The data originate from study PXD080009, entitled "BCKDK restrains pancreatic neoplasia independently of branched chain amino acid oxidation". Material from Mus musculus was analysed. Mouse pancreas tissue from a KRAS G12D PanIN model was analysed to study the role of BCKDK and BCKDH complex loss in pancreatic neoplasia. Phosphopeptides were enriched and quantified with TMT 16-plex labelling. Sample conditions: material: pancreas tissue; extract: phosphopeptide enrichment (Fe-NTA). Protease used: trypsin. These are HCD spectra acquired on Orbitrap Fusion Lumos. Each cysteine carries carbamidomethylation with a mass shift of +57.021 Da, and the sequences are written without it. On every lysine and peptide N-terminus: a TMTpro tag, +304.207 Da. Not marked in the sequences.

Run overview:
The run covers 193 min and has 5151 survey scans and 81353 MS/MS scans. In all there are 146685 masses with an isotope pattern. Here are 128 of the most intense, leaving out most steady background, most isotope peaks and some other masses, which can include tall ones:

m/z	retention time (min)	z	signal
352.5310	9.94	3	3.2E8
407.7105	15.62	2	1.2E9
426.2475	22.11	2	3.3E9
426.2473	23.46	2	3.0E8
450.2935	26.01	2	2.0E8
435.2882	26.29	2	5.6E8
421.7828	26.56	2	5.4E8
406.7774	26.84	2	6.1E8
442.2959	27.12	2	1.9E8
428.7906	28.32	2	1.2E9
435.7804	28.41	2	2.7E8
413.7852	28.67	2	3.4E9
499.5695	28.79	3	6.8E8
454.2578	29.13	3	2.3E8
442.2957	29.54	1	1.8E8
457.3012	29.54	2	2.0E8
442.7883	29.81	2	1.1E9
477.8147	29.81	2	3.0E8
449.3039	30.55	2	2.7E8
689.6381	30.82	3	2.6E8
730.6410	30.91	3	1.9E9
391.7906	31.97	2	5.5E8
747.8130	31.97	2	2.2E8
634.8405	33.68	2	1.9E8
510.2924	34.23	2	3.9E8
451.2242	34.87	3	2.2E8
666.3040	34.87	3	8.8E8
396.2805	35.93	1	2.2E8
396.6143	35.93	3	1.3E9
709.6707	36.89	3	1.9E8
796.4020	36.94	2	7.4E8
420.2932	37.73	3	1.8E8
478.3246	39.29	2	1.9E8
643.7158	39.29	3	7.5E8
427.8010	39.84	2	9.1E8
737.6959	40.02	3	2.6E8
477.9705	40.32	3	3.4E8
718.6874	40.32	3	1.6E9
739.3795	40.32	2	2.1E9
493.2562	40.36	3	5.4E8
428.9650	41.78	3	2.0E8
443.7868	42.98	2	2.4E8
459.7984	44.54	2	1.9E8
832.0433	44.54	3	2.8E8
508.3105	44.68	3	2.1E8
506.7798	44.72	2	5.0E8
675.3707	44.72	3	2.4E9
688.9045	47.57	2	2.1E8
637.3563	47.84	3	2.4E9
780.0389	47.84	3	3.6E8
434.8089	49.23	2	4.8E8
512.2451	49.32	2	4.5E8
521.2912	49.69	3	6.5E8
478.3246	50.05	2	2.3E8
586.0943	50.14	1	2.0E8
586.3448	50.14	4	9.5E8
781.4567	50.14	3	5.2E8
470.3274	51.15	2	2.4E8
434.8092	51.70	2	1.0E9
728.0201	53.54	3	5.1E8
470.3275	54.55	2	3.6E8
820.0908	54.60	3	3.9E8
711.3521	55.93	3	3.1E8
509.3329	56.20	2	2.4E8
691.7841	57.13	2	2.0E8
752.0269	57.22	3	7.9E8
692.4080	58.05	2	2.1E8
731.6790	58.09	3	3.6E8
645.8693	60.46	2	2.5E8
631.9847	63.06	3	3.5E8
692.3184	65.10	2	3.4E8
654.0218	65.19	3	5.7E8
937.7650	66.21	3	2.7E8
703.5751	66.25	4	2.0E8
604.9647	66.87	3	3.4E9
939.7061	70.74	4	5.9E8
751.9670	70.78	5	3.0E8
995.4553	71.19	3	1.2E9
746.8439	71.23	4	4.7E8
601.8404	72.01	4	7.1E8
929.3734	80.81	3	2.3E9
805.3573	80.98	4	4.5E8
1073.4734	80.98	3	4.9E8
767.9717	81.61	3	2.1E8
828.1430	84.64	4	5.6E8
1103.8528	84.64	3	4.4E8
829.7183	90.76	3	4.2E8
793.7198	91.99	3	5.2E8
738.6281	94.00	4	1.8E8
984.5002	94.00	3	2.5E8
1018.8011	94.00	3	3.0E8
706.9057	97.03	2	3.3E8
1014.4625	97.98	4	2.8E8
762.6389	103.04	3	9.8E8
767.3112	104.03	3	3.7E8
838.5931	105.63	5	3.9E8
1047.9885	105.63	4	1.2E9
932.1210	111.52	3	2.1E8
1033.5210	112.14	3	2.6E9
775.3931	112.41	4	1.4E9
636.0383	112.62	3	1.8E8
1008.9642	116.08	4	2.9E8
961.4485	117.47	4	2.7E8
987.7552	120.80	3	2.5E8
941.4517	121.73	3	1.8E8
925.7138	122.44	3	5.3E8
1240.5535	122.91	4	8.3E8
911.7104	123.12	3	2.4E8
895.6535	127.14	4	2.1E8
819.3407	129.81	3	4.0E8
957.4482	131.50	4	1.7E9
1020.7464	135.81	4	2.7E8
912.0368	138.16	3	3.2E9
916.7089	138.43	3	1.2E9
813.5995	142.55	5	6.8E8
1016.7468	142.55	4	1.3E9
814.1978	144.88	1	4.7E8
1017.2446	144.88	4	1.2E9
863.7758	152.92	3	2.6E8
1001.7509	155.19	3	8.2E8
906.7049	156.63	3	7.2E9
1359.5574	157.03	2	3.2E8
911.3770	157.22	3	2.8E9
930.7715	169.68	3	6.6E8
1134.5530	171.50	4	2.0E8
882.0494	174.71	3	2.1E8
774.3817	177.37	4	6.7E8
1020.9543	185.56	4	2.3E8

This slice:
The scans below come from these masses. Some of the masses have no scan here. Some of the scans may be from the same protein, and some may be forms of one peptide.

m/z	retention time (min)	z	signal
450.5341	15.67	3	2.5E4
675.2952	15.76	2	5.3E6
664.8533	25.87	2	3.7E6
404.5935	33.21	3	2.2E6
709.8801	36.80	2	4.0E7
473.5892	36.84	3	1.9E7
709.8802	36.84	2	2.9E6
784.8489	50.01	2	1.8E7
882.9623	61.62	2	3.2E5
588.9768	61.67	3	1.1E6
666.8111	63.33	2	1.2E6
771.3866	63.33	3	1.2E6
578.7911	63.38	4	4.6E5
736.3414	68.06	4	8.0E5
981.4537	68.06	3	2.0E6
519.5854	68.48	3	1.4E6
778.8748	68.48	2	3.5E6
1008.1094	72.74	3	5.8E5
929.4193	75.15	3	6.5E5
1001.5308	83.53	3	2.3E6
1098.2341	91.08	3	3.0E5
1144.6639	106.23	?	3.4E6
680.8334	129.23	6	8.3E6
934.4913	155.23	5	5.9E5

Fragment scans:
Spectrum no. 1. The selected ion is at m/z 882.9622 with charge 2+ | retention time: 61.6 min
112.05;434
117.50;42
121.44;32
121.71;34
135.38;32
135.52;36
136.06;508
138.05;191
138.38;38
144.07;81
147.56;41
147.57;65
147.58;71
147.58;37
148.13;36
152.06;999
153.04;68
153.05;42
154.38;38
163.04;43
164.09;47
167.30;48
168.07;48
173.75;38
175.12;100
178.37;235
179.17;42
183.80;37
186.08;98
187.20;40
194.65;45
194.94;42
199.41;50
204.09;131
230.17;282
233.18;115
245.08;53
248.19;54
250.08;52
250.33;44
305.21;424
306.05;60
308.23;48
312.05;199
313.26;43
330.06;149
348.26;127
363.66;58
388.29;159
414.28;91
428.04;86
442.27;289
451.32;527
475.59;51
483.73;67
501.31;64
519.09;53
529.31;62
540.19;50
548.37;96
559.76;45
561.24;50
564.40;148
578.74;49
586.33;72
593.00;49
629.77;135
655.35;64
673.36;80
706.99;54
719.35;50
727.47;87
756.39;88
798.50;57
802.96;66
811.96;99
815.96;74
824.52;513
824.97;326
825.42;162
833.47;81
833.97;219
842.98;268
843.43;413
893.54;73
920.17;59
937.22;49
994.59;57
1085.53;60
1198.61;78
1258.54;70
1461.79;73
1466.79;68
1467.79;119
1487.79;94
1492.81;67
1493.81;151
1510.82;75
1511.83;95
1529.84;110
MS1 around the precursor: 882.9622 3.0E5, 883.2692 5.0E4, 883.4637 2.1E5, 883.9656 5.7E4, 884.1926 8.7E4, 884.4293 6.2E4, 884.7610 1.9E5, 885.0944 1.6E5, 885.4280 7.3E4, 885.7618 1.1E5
Fragment ions:
tag ion: 305.21
a(1): 414.28
b(1): 442.27
y(1): 451.32
a(2): 501.31
b(2): 529.31
y(2): 564.40
b(3): 586.33
b(4)-H2O: 655.35
b(4): 673.36
y(3): 727.47
b(5)-H2O: 756.39
y(4): 824.52
precursor-H3PO4++: 833.97
b(6)-H3PO4: 843.43
y(5)-H3PO4: 893.54
y(6)-H3PO4: 994.59
Best match: HSGSTS[Phospho]PYLK
Probability correct: 0.98
Protein: Serine/arginine repetitive matrix protein 2 (Srrm2, Q8BTI8)

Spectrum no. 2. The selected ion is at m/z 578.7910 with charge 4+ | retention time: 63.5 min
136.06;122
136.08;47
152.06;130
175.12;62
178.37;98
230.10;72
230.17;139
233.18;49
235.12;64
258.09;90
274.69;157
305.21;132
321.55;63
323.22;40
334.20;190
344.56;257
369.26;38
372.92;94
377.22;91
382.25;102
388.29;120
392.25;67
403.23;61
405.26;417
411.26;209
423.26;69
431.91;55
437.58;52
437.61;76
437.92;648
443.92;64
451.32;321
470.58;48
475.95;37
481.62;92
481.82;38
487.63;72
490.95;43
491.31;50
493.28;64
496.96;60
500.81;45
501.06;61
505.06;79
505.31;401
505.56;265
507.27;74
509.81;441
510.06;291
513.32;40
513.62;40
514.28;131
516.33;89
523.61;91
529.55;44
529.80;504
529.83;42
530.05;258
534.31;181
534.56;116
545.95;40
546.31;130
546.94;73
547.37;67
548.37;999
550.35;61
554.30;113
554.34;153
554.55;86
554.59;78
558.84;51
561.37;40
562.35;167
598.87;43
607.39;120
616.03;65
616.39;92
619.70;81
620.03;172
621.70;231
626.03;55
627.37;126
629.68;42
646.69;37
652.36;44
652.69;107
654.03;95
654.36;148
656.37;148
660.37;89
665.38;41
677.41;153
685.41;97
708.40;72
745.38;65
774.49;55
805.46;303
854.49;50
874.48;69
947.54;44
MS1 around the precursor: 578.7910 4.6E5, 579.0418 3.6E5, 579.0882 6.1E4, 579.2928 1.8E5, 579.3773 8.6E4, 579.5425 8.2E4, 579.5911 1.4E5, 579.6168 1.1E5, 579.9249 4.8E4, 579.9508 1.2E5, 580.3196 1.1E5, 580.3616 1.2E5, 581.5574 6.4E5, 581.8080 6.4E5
Fragment ions:
y(2)++: 274.69
tag ion: 305.21
b(1)++: 369.26
y(4)++: 403.23
y(1): 451.32
b(3)-H3PO4++: 481.82
y(2): 548.37
precursor-H3PO4++++: 554.30
precursor-H3PO4++++ 13C: 554.55
y(3): 708.40
y(4): 805.46
y(5)-H3PO4: 874.48
Best match: KS[Phospho]RS[Phospho]IS[Phospho]PCPK
Probability correct: 0.95
Protein: Serine/arginine repetitive matrix protein 2 (Srrm2, Q8BTI8)

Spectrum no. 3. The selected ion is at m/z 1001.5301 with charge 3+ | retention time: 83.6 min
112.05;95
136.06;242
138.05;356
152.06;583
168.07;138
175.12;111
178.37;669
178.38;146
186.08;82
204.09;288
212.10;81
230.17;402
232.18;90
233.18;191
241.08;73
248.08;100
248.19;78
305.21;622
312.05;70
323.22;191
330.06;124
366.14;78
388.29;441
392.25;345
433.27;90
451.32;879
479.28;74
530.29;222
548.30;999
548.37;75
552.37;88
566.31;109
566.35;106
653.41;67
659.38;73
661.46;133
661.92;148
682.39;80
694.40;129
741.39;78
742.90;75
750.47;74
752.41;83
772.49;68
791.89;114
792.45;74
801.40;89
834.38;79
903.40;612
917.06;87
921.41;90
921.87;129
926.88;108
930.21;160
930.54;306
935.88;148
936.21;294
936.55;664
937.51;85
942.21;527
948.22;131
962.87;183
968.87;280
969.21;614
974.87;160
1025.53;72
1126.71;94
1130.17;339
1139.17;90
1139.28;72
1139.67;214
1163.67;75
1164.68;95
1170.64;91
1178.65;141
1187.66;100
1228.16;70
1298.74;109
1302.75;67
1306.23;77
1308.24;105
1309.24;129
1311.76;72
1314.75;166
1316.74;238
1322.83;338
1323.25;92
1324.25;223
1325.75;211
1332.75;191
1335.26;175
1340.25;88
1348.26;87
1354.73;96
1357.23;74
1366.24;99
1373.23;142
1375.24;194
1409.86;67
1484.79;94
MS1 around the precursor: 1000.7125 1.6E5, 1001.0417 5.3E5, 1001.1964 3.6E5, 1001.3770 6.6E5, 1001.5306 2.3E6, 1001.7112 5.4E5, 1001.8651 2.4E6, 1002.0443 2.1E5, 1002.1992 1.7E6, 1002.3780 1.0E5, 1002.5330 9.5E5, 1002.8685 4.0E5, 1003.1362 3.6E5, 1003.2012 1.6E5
Fragment ions:
tag ion: 305.21
b(1): 392.25
y(1): 451.32
b(2): 479.28
b(3)-H3PO4: 548.30
y(2): 566.35
y(6)++: 661.92
y(3): 694.40
b(12)-H3PO4++: 791.89
y(11)-H3PO4++: 917.06
precursor-H3PO4+++: 968.87
precursor-H3PO4+++ 13C: 969.21
y(4): 1126.71
y(15)-H3PO4++: 1130.17
y(15)-NH3++: 1170.64
y(6): 1322.83
Best match: SSS[Phospho]PVTELTARS[Phospho]PVKQDK
Probability correct: 0.45
Could also be: SSS[Phospho]PVTELT[Phospho]ARSPVKQDK, 0.30; SSS[Phospho]PVT[Phospho]ELTARSPVKQDK, 0.10; SSSPVT[Phospho]ELTARS[Phospho]PVKQDK, 0.05
Protein: Serine/arginine repetitive matrix protein 2 (Srrm2, Q8BTI8)

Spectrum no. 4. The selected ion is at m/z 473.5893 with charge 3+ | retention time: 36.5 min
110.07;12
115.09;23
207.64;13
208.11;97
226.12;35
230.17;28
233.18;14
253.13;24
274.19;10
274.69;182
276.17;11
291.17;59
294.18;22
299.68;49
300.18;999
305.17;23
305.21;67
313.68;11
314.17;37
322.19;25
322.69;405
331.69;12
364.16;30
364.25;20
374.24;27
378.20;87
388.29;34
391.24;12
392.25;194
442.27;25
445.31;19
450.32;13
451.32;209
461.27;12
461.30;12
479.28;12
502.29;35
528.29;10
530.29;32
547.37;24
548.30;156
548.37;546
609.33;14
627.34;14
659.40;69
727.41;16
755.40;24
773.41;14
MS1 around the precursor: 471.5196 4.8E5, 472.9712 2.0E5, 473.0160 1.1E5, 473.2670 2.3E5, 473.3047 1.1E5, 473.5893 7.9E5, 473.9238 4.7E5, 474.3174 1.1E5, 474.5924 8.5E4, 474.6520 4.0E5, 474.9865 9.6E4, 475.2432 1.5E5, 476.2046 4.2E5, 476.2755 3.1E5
Fragment ions:
y(2)++: 274.69
tag ion: 305.21
a(1): 364.25
b(1): 392.25
y(1): 451.32
b(2)-H2O: 461.27
b(2): 479.28
b(3)-H3PO4: 548.30
y(2): 548.37
y(3)-NH3: 659.40
b(5)-H3PO4: 773.41
Best match: SSS[Phospho]PQPK
Probability correct: 0.98
Protein: Serine/arginine repetitive matrix protein 2 (Srrm2, Q8BTI8) (or a close relative)

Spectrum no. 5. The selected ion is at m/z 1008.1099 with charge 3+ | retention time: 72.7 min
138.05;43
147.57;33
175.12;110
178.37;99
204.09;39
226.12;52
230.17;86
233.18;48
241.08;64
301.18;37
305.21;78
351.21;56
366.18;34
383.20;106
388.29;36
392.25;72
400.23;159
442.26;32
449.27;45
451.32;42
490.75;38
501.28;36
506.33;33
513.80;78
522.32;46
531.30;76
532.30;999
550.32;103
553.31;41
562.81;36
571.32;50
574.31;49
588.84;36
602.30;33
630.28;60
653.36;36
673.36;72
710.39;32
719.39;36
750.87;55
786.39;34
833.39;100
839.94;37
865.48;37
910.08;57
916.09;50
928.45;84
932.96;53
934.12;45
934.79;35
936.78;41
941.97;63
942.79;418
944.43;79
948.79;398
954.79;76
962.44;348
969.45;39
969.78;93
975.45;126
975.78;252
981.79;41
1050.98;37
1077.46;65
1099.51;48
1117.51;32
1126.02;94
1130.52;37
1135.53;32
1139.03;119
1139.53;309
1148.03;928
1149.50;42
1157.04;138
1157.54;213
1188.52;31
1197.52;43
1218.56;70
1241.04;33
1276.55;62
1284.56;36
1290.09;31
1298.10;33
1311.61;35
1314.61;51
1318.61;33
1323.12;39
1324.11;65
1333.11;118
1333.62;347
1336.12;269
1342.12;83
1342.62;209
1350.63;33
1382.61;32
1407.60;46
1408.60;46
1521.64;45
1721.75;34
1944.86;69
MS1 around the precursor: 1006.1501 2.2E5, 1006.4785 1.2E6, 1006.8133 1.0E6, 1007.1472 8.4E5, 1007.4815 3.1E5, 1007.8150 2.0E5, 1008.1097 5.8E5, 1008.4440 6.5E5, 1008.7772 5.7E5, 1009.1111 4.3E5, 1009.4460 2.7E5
Fragment ions:
y(1): 175.12
tag ion: 305.21
PPR internal: 351.21
y(3)-NH3: 383.20
b(1): 392.25
y(3): 400.23
b(2): 449.27
b(6)++: 490.75
y(4): 501.28
b(3)-H3PO4: 532.30
b(3): 630.28
y(6): 673.36
y(7): 833.39
y(8)-H2O: 944.43
y(8): 962.44
precursor-H3PO4+++: 975.45
precursor-H3PO4+++ 13C: 975.78
y(19)-H3PO4++: 1050.98
y(9): 1077.46
y(20)-H3PO4++: 1099.51
y(21)-H3PO4++: 1148.03
y(21)-NH3++: 1188.52
y(11): 1276.55
b(10)-H2O: 1382.61
y(12): 1407.60
y(12) 13C: 1408.60
y(13): 1521.64
y(15): 1721.75
y(18)-H3PO4: 1944.86
Best match: SGT[Phospho]PPRPGS[Phospho]VTNMQADECTATPQR
Probability correct: 0.98
Protein: Serine/arginine repetitive matrix protein 2 (Srrm2, Q8BTI8)

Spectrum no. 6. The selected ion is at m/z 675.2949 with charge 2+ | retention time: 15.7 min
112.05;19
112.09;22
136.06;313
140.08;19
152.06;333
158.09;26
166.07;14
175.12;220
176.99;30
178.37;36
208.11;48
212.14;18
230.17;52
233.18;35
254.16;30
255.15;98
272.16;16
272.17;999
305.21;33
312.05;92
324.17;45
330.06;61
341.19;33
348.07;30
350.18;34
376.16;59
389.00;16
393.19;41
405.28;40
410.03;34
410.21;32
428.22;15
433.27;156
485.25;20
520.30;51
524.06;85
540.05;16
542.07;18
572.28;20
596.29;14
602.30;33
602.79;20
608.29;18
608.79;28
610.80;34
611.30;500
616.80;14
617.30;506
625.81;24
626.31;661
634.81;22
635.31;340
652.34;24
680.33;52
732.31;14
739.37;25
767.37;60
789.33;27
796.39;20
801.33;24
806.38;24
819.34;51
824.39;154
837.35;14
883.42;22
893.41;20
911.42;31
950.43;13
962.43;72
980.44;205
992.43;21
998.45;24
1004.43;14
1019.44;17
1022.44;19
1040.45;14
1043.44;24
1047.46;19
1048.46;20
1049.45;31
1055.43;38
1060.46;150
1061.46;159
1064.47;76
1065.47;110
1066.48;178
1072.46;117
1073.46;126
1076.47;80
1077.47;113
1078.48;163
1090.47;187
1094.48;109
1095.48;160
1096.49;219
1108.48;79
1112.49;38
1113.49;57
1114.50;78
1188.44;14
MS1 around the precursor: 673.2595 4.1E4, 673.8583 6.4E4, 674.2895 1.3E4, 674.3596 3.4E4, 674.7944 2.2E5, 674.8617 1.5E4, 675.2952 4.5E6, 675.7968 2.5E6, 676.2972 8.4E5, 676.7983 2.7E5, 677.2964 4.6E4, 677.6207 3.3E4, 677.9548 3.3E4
Fragment ions:
immonium R-NH3: 112.09
y(1)-NH3: 158.09
y(1): 175.12
y(2)-H2O: 254.16
y(2)-NH3: 255.15
y(2): 272.17
tag ion: 305.21
y(3)-H3PO4: 341.19
a(1): 405.28
y(4)-H3PO4: 428.22
b(1): 433.27
y(5)-H3PO4: 485.25
b(2): 520.30
y(6)-H3PO4: 572.28
precursor-H3PO4++: 626.31
a(3): 652.34
b(3): 680.33
y(7)-H3PO4: 732.31
a(4): 739.37
b(4): 767.37
a(5): 796.39
b(5)-H2O: 806.38
y(8)-H3PO4: 819.34
b(5): 824.39
a(6): 883.42
b(6)-H2O: 893.41
b(6): 911.42
b(7)-H3PO4: 980.44
Best match: QSCSGSS[Phospho]PR
Probability correct: 0.99
Protein: Serine/arginine repetitive matrix protein 2 (Srrm2, Q8BTI8)

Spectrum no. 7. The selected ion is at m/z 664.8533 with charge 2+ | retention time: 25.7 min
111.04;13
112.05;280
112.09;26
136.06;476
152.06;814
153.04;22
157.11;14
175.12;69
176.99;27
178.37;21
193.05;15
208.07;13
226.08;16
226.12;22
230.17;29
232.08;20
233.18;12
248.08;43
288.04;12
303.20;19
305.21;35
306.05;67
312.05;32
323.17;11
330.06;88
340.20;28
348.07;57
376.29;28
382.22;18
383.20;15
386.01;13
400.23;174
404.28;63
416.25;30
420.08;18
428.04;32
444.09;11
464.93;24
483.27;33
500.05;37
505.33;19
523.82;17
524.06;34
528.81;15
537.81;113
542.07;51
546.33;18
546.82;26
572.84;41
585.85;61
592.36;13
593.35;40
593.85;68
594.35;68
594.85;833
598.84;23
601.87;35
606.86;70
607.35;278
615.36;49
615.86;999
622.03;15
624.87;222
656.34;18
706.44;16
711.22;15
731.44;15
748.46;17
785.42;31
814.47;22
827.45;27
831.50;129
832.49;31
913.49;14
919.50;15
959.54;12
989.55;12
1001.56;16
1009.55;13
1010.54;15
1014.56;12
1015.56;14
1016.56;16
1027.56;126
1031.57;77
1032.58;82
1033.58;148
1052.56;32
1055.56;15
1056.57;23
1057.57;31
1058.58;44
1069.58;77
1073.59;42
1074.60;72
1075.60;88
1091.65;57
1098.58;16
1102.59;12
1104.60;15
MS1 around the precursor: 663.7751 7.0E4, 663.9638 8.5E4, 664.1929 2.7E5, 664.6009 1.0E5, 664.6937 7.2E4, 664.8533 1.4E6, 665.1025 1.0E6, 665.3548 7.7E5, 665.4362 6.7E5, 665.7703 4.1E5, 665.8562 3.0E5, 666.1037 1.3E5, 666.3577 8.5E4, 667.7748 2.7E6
Fragment ions:
immonium R-NH3: 112.09
y(1)-H2O: 157.11
y(1): 175.12
tag ion: 305.21
a(1): 376.29
y(3)-H2O: 382.22
y(3)-NH3: 383.20
y(3): 400.23
b(1): 404.28
b(5)-H3PO4++: 416.25
y(4)-H3PO4: 483.27
b(2): 505.33
b(7)-H3PO4++: 528.81
b(3): 592.36
precursor-H3PO4++: 615.86
precursor-NH3++: 656.34
b(4)-NH3: 731.44
b(4): 748.46
y(7)-H3PO4: 827.45
b(5)-H3PO4: 831.50
Best match: VTSRT[Phospho]PQR
Probability correct: 0.99
Protein: Serine/arginine repetitive matrix protein 2 (Srrm2, Q8BTI8)

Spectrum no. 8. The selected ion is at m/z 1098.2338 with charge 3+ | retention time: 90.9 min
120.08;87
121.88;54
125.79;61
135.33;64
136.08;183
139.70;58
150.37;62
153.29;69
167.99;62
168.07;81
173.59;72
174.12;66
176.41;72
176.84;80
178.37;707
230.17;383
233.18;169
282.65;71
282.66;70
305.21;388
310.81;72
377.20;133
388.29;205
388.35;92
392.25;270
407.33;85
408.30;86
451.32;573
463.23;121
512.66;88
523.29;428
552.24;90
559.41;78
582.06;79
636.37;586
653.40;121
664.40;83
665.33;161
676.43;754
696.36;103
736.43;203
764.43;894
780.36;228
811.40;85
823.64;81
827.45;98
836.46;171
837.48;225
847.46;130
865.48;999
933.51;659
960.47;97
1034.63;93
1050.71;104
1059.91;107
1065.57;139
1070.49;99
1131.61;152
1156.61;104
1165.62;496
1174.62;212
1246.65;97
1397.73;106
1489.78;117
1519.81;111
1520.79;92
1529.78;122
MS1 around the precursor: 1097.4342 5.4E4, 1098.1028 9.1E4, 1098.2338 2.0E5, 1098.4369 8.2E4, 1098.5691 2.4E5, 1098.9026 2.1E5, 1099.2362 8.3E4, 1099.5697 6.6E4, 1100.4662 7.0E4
Fragment ions:
tag ion: 305.21
b(1): 392.25
y(1): 451.32
b(2): 523.29
PPDQN internal: 552.24
b(3): 636.37
SGSK internal: 664.40
PPDQNL internal: 665.33
y(3): 676.43
a(4): 736.43
b(4): 764.43
y(4): 836.46
a(5): 837.48
b(5)-H2O: 847.46
b(5): 865.48
y(5): 933.51
precursor-H3PO4+++: 1065.57
b(16)-H3PO4++: 1131.61
y(16)-H3PO4++: 1165.62
b(11): 1529.78
Best match: SMLQTPPDQNLSGSKS[Phospho]PCPQK
Probability correct: 0.80
Could also be: SMLQTPPDQNLSGS[Phospho]KSPCPQK, 0.10; SMLQTPPDQNLS[Phospho]GSKSPCPQK, 0.05
Protein: Serine/arginine repetitive matrix protein 2 (Srrm2, Q8BTI8)

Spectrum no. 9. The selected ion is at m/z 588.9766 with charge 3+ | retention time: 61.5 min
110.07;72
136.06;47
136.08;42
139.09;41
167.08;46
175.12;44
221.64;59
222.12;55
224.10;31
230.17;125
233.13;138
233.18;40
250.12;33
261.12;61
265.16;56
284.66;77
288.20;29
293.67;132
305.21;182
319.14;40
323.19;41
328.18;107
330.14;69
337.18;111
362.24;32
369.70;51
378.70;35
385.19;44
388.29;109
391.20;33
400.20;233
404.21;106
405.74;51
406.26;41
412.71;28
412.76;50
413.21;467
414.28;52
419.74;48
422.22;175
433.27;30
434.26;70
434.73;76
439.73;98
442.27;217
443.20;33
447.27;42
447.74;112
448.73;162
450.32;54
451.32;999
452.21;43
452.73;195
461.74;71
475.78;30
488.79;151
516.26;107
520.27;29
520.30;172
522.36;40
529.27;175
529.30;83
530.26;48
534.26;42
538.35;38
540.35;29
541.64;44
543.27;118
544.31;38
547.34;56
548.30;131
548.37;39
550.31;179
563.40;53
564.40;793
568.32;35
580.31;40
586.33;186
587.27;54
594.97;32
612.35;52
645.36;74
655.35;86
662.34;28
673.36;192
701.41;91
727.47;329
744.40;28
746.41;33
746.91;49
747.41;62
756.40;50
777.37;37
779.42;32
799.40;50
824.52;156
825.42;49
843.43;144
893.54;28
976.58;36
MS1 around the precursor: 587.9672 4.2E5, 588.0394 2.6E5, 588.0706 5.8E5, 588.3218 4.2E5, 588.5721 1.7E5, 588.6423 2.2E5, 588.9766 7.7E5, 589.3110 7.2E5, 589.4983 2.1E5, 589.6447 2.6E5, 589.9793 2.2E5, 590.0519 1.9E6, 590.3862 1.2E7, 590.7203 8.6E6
Same neutral mass as scan 1, at another charge and at about the same time. Recurring here: scan 1's b(1), b(2), b(3), b(4), y(1), y(2), y(3) and y(4).
Fragment ions:
immonium H: 110.07
immonium Y: 136.08
b(1)++: 221.64
PY-CO internal: 233.13
PY internal: 261.12
b(2)++: 265.16
b(3)-H2O++: 284.66
b(3)++: 293.67
tag ion: 305.21
b(4)-H2O++: 328.18
b(4)++: 337.18
b(5)-H2O++: 378.70
y(4)++: 412.76
a(1): 414.28
b(6)-H3PO4++: 422.22
b(1): 442.27
y(5)-H3PO4++: 447.27
y(1): 451.32
b(2): 529.30
y(2): 564.40
b(3)-H2O: 568.32
b(3): 586.33
a(4): 645.36
b(4)-H2O: 655.35
b(4): 673.36
y(3): 727.47
b(5)-H2O: 756.40
y(4): 824.52
b(6)-H3PO4: 843.43
y(5)-H3PO4: 893.54
Best match: HSGSTS[Phospho]PYLK
Probability correct: 0.85
Could also be: HSGST[Phospho]SPYLK, 0.10
Protein: Serine/arginine repetitive matrix protein 2 (Srrm2, Q8BTI8)

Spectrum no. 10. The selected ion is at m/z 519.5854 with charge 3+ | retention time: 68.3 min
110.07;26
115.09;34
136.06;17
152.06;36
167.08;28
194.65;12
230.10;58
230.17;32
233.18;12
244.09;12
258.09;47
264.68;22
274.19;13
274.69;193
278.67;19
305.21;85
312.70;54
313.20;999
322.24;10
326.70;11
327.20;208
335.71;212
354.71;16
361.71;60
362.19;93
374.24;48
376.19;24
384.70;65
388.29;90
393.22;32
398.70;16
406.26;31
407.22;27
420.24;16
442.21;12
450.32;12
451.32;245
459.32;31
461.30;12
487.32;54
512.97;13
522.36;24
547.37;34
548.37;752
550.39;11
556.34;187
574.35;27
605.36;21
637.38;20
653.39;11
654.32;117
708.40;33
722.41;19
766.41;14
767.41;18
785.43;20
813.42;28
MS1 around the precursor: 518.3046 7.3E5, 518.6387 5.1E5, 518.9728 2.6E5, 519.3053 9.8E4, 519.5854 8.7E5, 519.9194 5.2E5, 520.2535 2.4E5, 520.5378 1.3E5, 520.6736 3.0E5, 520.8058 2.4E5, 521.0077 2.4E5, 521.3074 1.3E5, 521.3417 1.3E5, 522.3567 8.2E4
Compared with scan 2, the neutral mass is about 755.40 Da lighter. Shared peaks include scan 2's y(1), y(2), y(2)++ and y(3).
Fragment ions:
y(2)++: 274.69
tag ion: 305.21
y(3)++: 354.71
y(1): 451.32
b(2)-H3PO4: 487.32
y(2): 548.37
b(3)-H3PO4: 654.32
y(3): 708.40
Best match: S[Phospho]IS[Phospho]PCPK
Probability correct: 0.99
Protein: Serine/arginine repetitive matrix protein 2 (Srrm2, Q8BTI8)

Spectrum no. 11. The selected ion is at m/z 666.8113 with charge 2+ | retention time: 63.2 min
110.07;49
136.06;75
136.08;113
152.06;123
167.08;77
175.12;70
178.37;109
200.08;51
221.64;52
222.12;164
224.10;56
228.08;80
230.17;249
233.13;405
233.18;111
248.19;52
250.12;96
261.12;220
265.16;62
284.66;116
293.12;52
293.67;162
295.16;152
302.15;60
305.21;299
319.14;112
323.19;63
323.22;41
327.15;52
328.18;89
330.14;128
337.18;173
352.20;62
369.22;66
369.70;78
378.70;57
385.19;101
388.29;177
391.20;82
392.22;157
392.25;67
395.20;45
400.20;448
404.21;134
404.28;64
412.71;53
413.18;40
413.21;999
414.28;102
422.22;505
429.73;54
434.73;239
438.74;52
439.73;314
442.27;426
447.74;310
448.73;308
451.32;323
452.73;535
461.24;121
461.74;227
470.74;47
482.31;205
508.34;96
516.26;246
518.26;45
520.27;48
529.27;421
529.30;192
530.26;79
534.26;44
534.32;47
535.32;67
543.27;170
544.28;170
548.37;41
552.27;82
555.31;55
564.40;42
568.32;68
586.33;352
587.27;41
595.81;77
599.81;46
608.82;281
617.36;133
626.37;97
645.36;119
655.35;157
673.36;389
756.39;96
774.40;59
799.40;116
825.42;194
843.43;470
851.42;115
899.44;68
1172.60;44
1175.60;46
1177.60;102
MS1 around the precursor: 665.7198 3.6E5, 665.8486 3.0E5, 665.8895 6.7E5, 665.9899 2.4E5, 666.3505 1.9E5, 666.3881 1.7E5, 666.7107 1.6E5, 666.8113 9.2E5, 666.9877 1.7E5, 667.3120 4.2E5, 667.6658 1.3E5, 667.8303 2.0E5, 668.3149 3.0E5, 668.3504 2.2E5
Relative to scan 9, the neutral mass is about 432.30 Da lighter. The peaks in common include that scan's b(1), b(2), b(3), b(4) and b(4)++. Moved by the same mass: scan 9's y(3) to 295.16 (y(2) here), y(4) to 392.22 (y(3) here).
Fragment ions:
immonium H: 110.07
immonium Y: 136.08
y(2): 295.16
tag ion: 305.21
b(4)-H2O++: 328.18
b(4)++: 337.18
b(5)-H2O++: 378.70
y(3): 392.22
a(1): 414.28
b(6)-H3PO4++: 422.22
b(1): 442.27
y(4)-H3PO4: 461.24
b(7)-H3PO4++: 470.74
b(2): 529.30
b(8)-H3PO4++: 552.27
b(3)-H2O: 568.32
b(3): 586.33
a(4): 645.36
b(4)-H2O: 655.35
b(4): 673.36
b(5)-H2O: 756.39
b(5): 774.40
b(6)-H3PO4: 843.43
Best match: HSGSTS[Phospho]PYL
Probability correct: 0.98
Protein: Serine/arginine repetitive matrix protein 2 (Srrm2, Q8BTI8)

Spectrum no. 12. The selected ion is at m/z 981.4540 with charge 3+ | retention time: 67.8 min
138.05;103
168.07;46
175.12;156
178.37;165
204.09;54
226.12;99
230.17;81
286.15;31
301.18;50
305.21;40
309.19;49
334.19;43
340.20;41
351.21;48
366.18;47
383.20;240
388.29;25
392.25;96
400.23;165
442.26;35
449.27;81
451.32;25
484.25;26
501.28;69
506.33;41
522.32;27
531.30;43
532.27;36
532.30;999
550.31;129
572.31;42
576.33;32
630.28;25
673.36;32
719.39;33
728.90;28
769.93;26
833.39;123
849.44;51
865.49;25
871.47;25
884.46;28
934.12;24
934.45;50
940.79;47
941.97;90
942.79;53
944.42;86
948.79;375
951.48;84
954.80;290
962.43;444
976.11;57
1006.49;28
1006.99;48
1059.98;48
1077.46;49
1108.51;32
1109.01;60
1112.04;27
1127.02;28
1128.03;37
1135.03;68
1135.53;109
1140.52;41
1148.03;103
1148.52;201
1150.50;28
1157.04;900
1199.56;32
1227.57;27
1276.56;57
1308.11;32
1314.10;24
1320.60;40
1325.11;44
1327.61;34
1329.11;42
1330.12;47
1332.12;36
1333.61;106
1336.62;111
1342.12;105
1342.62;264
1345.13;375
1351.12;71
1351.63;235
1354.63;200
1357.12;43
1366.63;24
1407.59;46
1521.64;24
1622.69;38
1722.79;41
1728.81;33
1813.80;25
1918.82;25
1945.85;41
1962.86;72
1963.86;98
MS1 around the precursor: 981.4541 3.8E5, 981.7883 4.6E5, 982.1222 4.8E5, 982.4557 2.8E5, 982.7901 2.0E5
Compared with scan 5, this peptide measures about 79.97 Da lighter. Shared peaks include scan 5's y(4), y(6), y(7), y(8), y(9), y(11), y(12) and y(13).
Fragment ions:
y(1): 175.12
PQ internal: 226.12
y(2)-NH3: 286.15
tag ion: 305.21
PPR internal: 351.21
y(3)-NH3: 383.20
b(1): 392.25
y(3): 400.23
b(2): 449.27
y(4)-NH3: 484.25
y(4): 501.28
b(3)-H3PO4: 532.30
y(5): 572.31
b(3): 630.28
y(6): 673.36
b(12)-H3PO4++: 719.39
y(7): 833.39
b(15)-H3PO4++: 884.46
b(16)-H3PO4++: 941.97
y(8)-H2O: 944.42
precursor-H3PO4+++: 948.79
y(8): 962.43
b(17)-H3PO4++: 1006.49
b(17)-H3PO4++ 13C: 1006.99
y(19)++: 1059.98
y(9): 1077.46
y(20)++: 1108.51
y(20)++ 13C: 1109.01
y(21)-H2O++: 1148.03
y(21)++: 1157.04
y(11): 1276.56
y(12): 1407.59
y(13): 1521.64
y(14): 1622.69
y(18): 1962.86
y(18) 13C: 1963.86
Best match: SGT[Phospho]PPRPGSVTNMQADECTATPQR
Probability correct: 0.99
Protein: Serine/arginine repetitive matrix protein 2 (Srrm2, Q8BTI8)

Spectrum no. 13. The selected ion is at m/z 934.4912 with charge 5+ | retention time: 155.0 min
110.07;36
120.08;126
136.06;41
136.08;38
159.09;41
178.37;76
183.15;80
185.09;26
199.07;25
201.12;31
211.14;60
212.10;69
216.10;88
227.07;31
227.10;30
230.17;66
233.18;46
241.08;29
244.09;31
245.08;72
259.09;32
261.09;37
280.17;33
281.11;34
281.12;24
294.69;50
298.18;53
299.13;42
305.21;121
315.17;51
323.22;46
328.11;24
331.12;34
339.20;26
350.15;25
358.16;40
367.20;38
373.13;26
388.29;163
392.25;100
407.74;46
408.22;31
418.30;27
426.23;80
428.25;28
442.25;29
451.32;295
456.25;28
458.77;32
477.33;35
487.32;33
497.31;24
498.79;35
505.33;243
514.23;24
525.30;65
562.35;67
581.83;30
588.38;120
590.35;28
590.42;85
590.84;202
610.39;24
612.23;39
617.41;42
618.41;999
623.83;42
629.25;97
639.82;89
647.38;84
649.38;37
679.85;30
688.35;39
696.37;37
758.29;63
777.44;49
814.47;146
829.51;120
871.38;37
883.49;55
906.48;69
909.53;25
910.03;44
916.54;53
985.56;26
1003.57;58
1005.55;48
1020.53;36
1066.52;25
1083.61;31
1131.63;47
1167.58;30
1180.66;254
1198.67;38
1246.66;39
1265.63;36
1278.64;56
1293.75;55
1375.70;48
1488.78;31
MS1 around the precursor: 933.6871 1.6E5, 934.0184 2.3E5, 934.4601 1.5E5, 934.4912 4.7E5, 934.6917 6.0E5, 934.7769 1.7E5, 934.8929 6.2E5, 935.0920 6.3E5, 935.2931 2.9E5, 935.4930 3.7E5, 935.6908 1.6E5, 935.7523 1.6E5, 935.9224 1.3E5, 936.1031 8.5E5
Fragment ions:
immonium H: 110.07
LP-CO internal: 183.15
PS internal: 185.09
LS internal: 201.12
LP internal: 211.14
PN internal: 212.10
SQ internal: 216.10
DE-H2O internal: 227.07
PE internal: 227.10
QD internal: 244.09
DE internal: 245.08
ME internal: 261.09
PLS-H2O internal: 280.17
PNS-H2O internal: 281.12
y(2)++: 294.69
PLS internal: 298.18
PNS internal: 299.13
tag ion: 305.21
SQV internal: 315.17
SQD internal: 331.12
QPL internal: 339.20
DEL internal: 358.16
QDE internal: 373.13
b(1): 392.25
y(4)++: 407.74
QPLS internal: 426.23
LSQV internal: 428.25
y(5)-H3PO4++: 442.25
y(1): 451.32
a(2): 477.33
b(2)-H2O: 487.32
y(6)-H3PO4++: 498.79
b(2): 505.33
PNSSQ internal: 514.23
PLSQV internal: 525.30
EK internal: 562.35
y(2): 588.38
a(3): 590.42
y(8)-H3PO4++: 590.84
b(3): 618.41
PNSSQD internal: 629.25
y(8)++: 639.82
y(9)-H3PO4++: 647.38
EKS internal: 649.38
y(9)++: 696.37
KSEQ internal: 777.44
y(4): 814.47
b(5): 829.51
y(5)-H3PO4: 883.49
y(14)-H3PO4++: 909.53
y(14)-H3PO4++ 13C: 910.03
b(6): 916.54
b(7)-H2O: 985.56
b(7): 1003.57
y(7)-H3PO4: 1083.61
b(8): 1131.63
y(8)-H3PO4: 1180.66
b(9): 1246.66
y(8): 1278.64
y(9)-H3PO4: 1293.75
b(10): 1375.70
b(11): 1488.78
Best match: SLLPNSSQDELMEVEKSEQPLSQVLPSLS[Phospho]PEHK
Probability correct: 0.99
Protein: Serine/arginine repetitive matrix protein 2 (Srrm2, Q8BTI8)

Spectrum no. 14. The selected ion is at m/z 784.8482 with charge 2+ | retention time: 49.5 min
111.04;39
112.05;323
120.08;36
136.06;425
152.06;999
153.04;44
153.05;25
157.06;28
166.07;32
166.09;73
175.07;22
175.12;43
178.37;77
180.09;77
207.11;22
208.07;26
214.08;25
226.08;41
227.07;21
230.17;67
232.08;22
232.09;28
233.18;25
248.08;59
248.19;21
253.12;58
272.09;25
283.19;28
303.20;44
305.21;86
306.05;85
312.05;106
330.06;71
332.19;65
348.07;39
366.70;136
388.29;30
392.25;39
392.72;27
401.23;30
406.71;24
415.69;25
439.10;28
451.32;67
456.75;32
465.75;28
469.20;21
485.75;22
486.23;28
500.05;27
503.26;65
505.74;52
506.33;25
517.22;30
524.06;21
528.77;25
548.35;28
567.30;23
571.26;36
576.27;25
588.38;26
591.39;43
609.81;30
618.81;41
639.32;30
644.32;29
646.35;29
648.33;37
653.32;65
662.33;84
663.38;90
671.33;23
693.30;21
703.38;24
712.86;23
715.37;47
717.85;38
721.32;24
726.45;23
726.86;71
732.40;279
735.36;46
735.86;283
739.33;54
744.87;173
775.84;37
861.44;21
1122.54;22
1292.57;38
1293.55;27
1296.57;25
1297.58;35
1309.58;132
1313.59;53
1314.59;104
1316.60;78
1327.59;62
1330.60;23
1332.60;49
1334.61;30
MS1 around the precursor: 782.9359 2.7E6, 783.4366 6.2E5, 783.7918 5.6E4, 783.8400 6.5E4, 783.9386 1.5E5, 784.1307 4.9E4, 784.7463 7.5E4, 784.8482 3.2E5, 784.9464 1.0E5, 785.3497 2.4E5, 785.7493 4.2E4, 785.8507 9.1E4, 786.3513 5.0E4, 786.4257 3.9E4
Fragment ions:
immonium F: 120.08
y(1): 166.09
GSS-H2O internal: 214.08
GSS internal: 232.09
y(2): 253.12
tag ion: 305.21
b(1): 392.25
b(6)-H3PO4++: 465.75
b(6)-H2O++: 505.74
b(2): 548.35
b(10)-H3PO4++: 609.81
b(3)-NH3: 646.35
b(11)-H3PO4++: 653.32
b(3): 663.38
b(11)-H2O++: 693.30
y(8)-H2O: 721.32
b(4)-H3PO4: 732.40
precursor-H3PO4++: 735.86
y(8): 739.33
precursor-H2O++: 775.84
Best match: SRDS[Phospho]PTGSSGSF
Probability correct: 0.99
Protein: Serine/arginine repetitive matrix protein 2 (Srrm2, Q8BTI8)

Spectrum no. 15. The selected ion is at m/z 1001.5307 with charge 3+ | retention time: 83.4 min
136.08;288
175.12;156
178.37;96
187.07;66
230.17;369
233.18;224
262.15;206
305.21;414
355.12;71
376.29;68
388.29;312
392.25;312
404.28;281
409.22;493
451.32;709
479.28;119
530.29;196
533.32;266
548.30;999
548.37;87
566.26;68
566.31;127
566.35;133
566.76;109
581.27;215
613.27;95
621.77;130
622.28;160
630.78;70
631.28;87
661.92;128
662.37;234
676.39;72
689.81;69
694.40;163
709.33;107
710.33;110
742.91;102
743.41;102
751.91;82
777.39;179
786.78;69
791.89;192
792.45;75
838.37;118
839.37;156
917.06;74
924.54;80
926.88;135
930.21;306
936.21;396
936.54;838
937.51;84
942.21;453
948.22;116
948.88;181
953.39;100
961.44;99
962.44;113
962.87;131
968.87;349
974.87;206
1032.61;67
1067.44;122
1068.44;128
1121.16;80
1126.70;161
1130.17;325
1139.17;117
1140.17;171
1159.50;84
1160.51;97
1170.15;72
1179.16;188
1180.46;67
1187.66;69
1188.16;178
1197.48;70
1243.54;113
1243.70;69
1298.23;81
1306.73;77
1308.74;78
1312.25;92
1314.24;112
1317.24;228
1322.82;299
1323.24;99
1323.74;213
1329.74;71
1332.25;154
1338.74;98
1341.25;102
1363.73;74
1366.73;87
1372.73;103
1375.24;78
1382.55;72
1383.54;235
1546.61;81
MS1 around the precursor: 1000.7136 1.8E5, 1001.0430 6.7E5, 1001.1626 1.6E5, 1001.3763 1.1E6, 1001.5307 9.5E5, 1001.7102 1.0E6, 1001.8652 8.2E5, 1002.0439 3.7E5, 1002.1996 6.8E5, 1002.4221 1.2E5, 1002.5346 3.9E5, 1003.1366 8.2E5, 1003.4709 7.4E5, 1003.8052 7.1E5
Fragment ions:
tag ion: 305.21
b(1): 392.25
y(1): 451.32
b(2): 479.28
b(3)-H3PO4: 548.30
y(2): 566.35
y(6)++: 661.92
y(3)-H2O: 676.39
y(3): 694.40
b(12)-H3PO4++: 791.89
y(11)-H3PO4++: 917.06
precursor-H3PO4+++: 968.87
y(4): 1126.70
y(15)-H3PO4++: 1130.17
y(15)++: 1179.16
y(6): 1322.82
Best match: SSS[Phospho]PVTELTARS[Phospho]PVKQDK
Probability correct: 0.75
Could also be: SSSPVT[Phospho]ELTARS[Phospho]PVKQDK, 0.20
Protein: Serine/arginine repetitive matrix protein 2 (Srrm2, Q8BTI8)

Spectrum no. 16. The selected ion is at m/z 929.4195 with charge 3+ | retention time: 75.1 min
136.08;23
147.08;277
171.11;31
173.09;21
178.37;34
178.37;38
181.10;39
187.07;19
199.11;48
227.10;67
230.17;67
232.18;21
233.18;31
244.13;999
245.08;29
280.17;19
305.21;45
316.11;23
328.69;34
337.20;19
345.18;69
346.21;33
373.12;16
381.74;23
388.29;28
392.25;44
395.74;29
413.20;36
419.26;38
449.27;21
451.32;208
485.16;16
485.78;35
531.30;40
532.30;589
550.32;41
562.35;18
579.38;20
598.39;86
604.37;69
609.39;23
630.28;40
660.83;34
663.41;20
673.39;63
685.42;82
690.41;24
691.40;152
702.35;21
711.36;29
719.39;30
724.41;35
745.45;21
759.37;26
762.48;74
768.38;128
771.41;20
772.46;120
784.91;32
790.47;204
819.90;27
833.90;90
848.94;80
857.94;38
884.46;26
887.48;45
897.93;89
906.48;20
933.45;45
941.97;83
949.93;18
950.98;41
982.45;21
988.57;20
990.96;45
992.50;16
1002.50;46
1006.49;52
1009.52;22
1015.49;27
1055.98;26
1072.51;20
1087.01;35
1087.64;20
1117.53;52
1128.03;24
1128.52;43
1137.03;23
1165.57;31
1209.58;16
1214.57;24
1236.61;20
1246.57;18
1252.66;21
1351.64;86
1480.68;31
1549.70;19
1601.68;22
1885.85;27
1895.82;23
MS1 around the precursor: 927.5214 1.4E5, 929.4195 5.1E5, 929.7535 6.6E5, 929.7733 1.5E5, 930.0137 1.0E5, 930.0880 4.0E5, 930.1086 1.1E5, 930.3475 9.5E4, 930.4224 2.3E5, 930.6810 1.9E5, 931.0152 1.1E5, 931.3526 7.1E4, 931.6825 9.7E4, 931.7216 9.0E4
Fragment ions:
y(1): 147.08
TP-CO internal: 171.11
TA internal: 173.09
TP-H2O internal: 181.10
AD internal: 187.07
TP internal: 199.11
y(2)-NH3: 227.10
y(2): 244.13
DE internal: 245.08
tag ion: 305.21
ADE internal: 316.11
y(3): 345.18
b(1): 392.25
b(2): 449.27
b(3)-H3PO4: 532.30
b(3): 630.28
b(10)++: 660.83
b(11)-H2O++: 702.35
b(11)++: 711.36
b(12)-H3PO4++: 719.39
b(12)-H2O++: 759.37
b(12)++: 768.38
b(13)-H3PO4++: 784.91
b(13)++: 833.90
b(14)-H3PO4++: 848.94
b(15)-H3PO4++: 884.46
b(14)++: 897.93
b(15)++: 933.45
b(16)-H3PO4++: 941.97
b(16)-NH3++: 982.45
b(16)++: 990.96
b(17)-H3PO4++: 1006.49
b(8)-NH3: 1117.53
b(19)-H3PO4++: 1137.03
Best match: SGT[Phospho]PPRPGSVTNMQADECTATPQ
Probability correct: 0.50
Could also be: SGTPPRPGS[Phospho]VTNMQADECTATPQ, 0.45
Protein: Serine/arginine repetitive matrix protein 2 (Srrm2, Q8BTI8)

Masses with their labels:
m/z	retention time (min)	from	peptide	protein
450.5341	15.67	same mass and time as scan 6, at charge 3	QSCSGSS[Phospho]PR	Srrm2
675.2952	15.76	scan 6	QSCSGSS[Phospho]PR	Srrm2
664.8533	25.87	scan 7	VTSRT[Phospho]PQR	Srrm2
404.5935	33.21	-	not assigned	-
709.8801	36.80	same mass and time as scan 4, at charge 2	SSS[Phospho]PQPK	Srrm2 (or a close relative)
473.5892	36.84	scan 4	SSS[Phospho]PQPK	Srrm2 (or a close relative)
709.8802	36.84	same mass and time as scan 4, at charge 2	SSS[Phospho]PQPK	Srrm2 (or a close relative)
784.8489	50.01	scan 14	SRDS[Phospho]PTGSSGSF	Srrm2
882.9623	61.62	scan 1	HSGSTS[Phospho]PYLK	Srrm2
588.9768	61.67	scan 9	HSGSTS[Phospho]PYLK (site uncertain)	Srrm2
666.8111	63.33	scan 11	HSGSTS[Phospho]PYL	Srrm2
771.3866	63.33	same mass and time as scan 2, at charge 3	KS[Phospho]RS[Phospho]IS[Phospho]PCPK	Srrm2
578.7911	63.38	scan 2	KS[Phospho]RS[Phospho]IS[Phospho]PCPK	Srrm2
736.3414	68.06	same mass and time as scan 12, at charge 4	SGT[Phospho]PPRPGSVTNMQADECTATPQR	Srrm2
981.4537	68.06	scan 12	SGT[Phospho]PPRPGSVTNMQADECTATPQR	Srrm2
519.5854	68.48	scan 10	S[Phospho]IS[Phospho]PCPK	Srrm2
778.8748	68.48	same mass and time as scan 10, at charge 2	S[Phospho]IS[Phospho]PCPK	Srrm2
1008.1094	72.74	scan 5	SGT[Phospho]PPRPGS[Phospho]VTNMQADECTATPQR	Srrm2
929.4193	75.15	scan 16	SGT[Phospho]PPRPGSVTNMQADECTATPQ (site uncertain)	Srrm2
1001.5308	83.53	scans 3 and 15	SSS[Phospho]PVTELTARS[Phospho]PVKQDK (site uncertain)	Srrm2
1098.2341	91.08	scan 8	SMLQTPPDQNLSGSKS[Phospho]PCPQK (site uncertain)	Srrm2
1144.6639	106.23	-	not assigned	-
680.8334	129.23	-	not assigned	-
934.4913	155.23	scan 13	SLLPNSSQDELMEVEKSEQPLSQVLPSLS[Phospho]PEHK	Srrm2

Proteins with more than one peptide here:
- Scans 1, 2, 3, 4, 5, 6, 7, 8, 9, 10, 11, 12, 13, 14, 15 and 16: 13 peptides of Serine/arginine repetitive matrix protein 2 (Srrm2, Q8BTI8). These scans cover residues 821-844, 864-872, 886-892, 915-932, 959-1001, 1066-1083 and 1188-1220 of its 2703 residues. 1 of the peptides could also come from a close relative.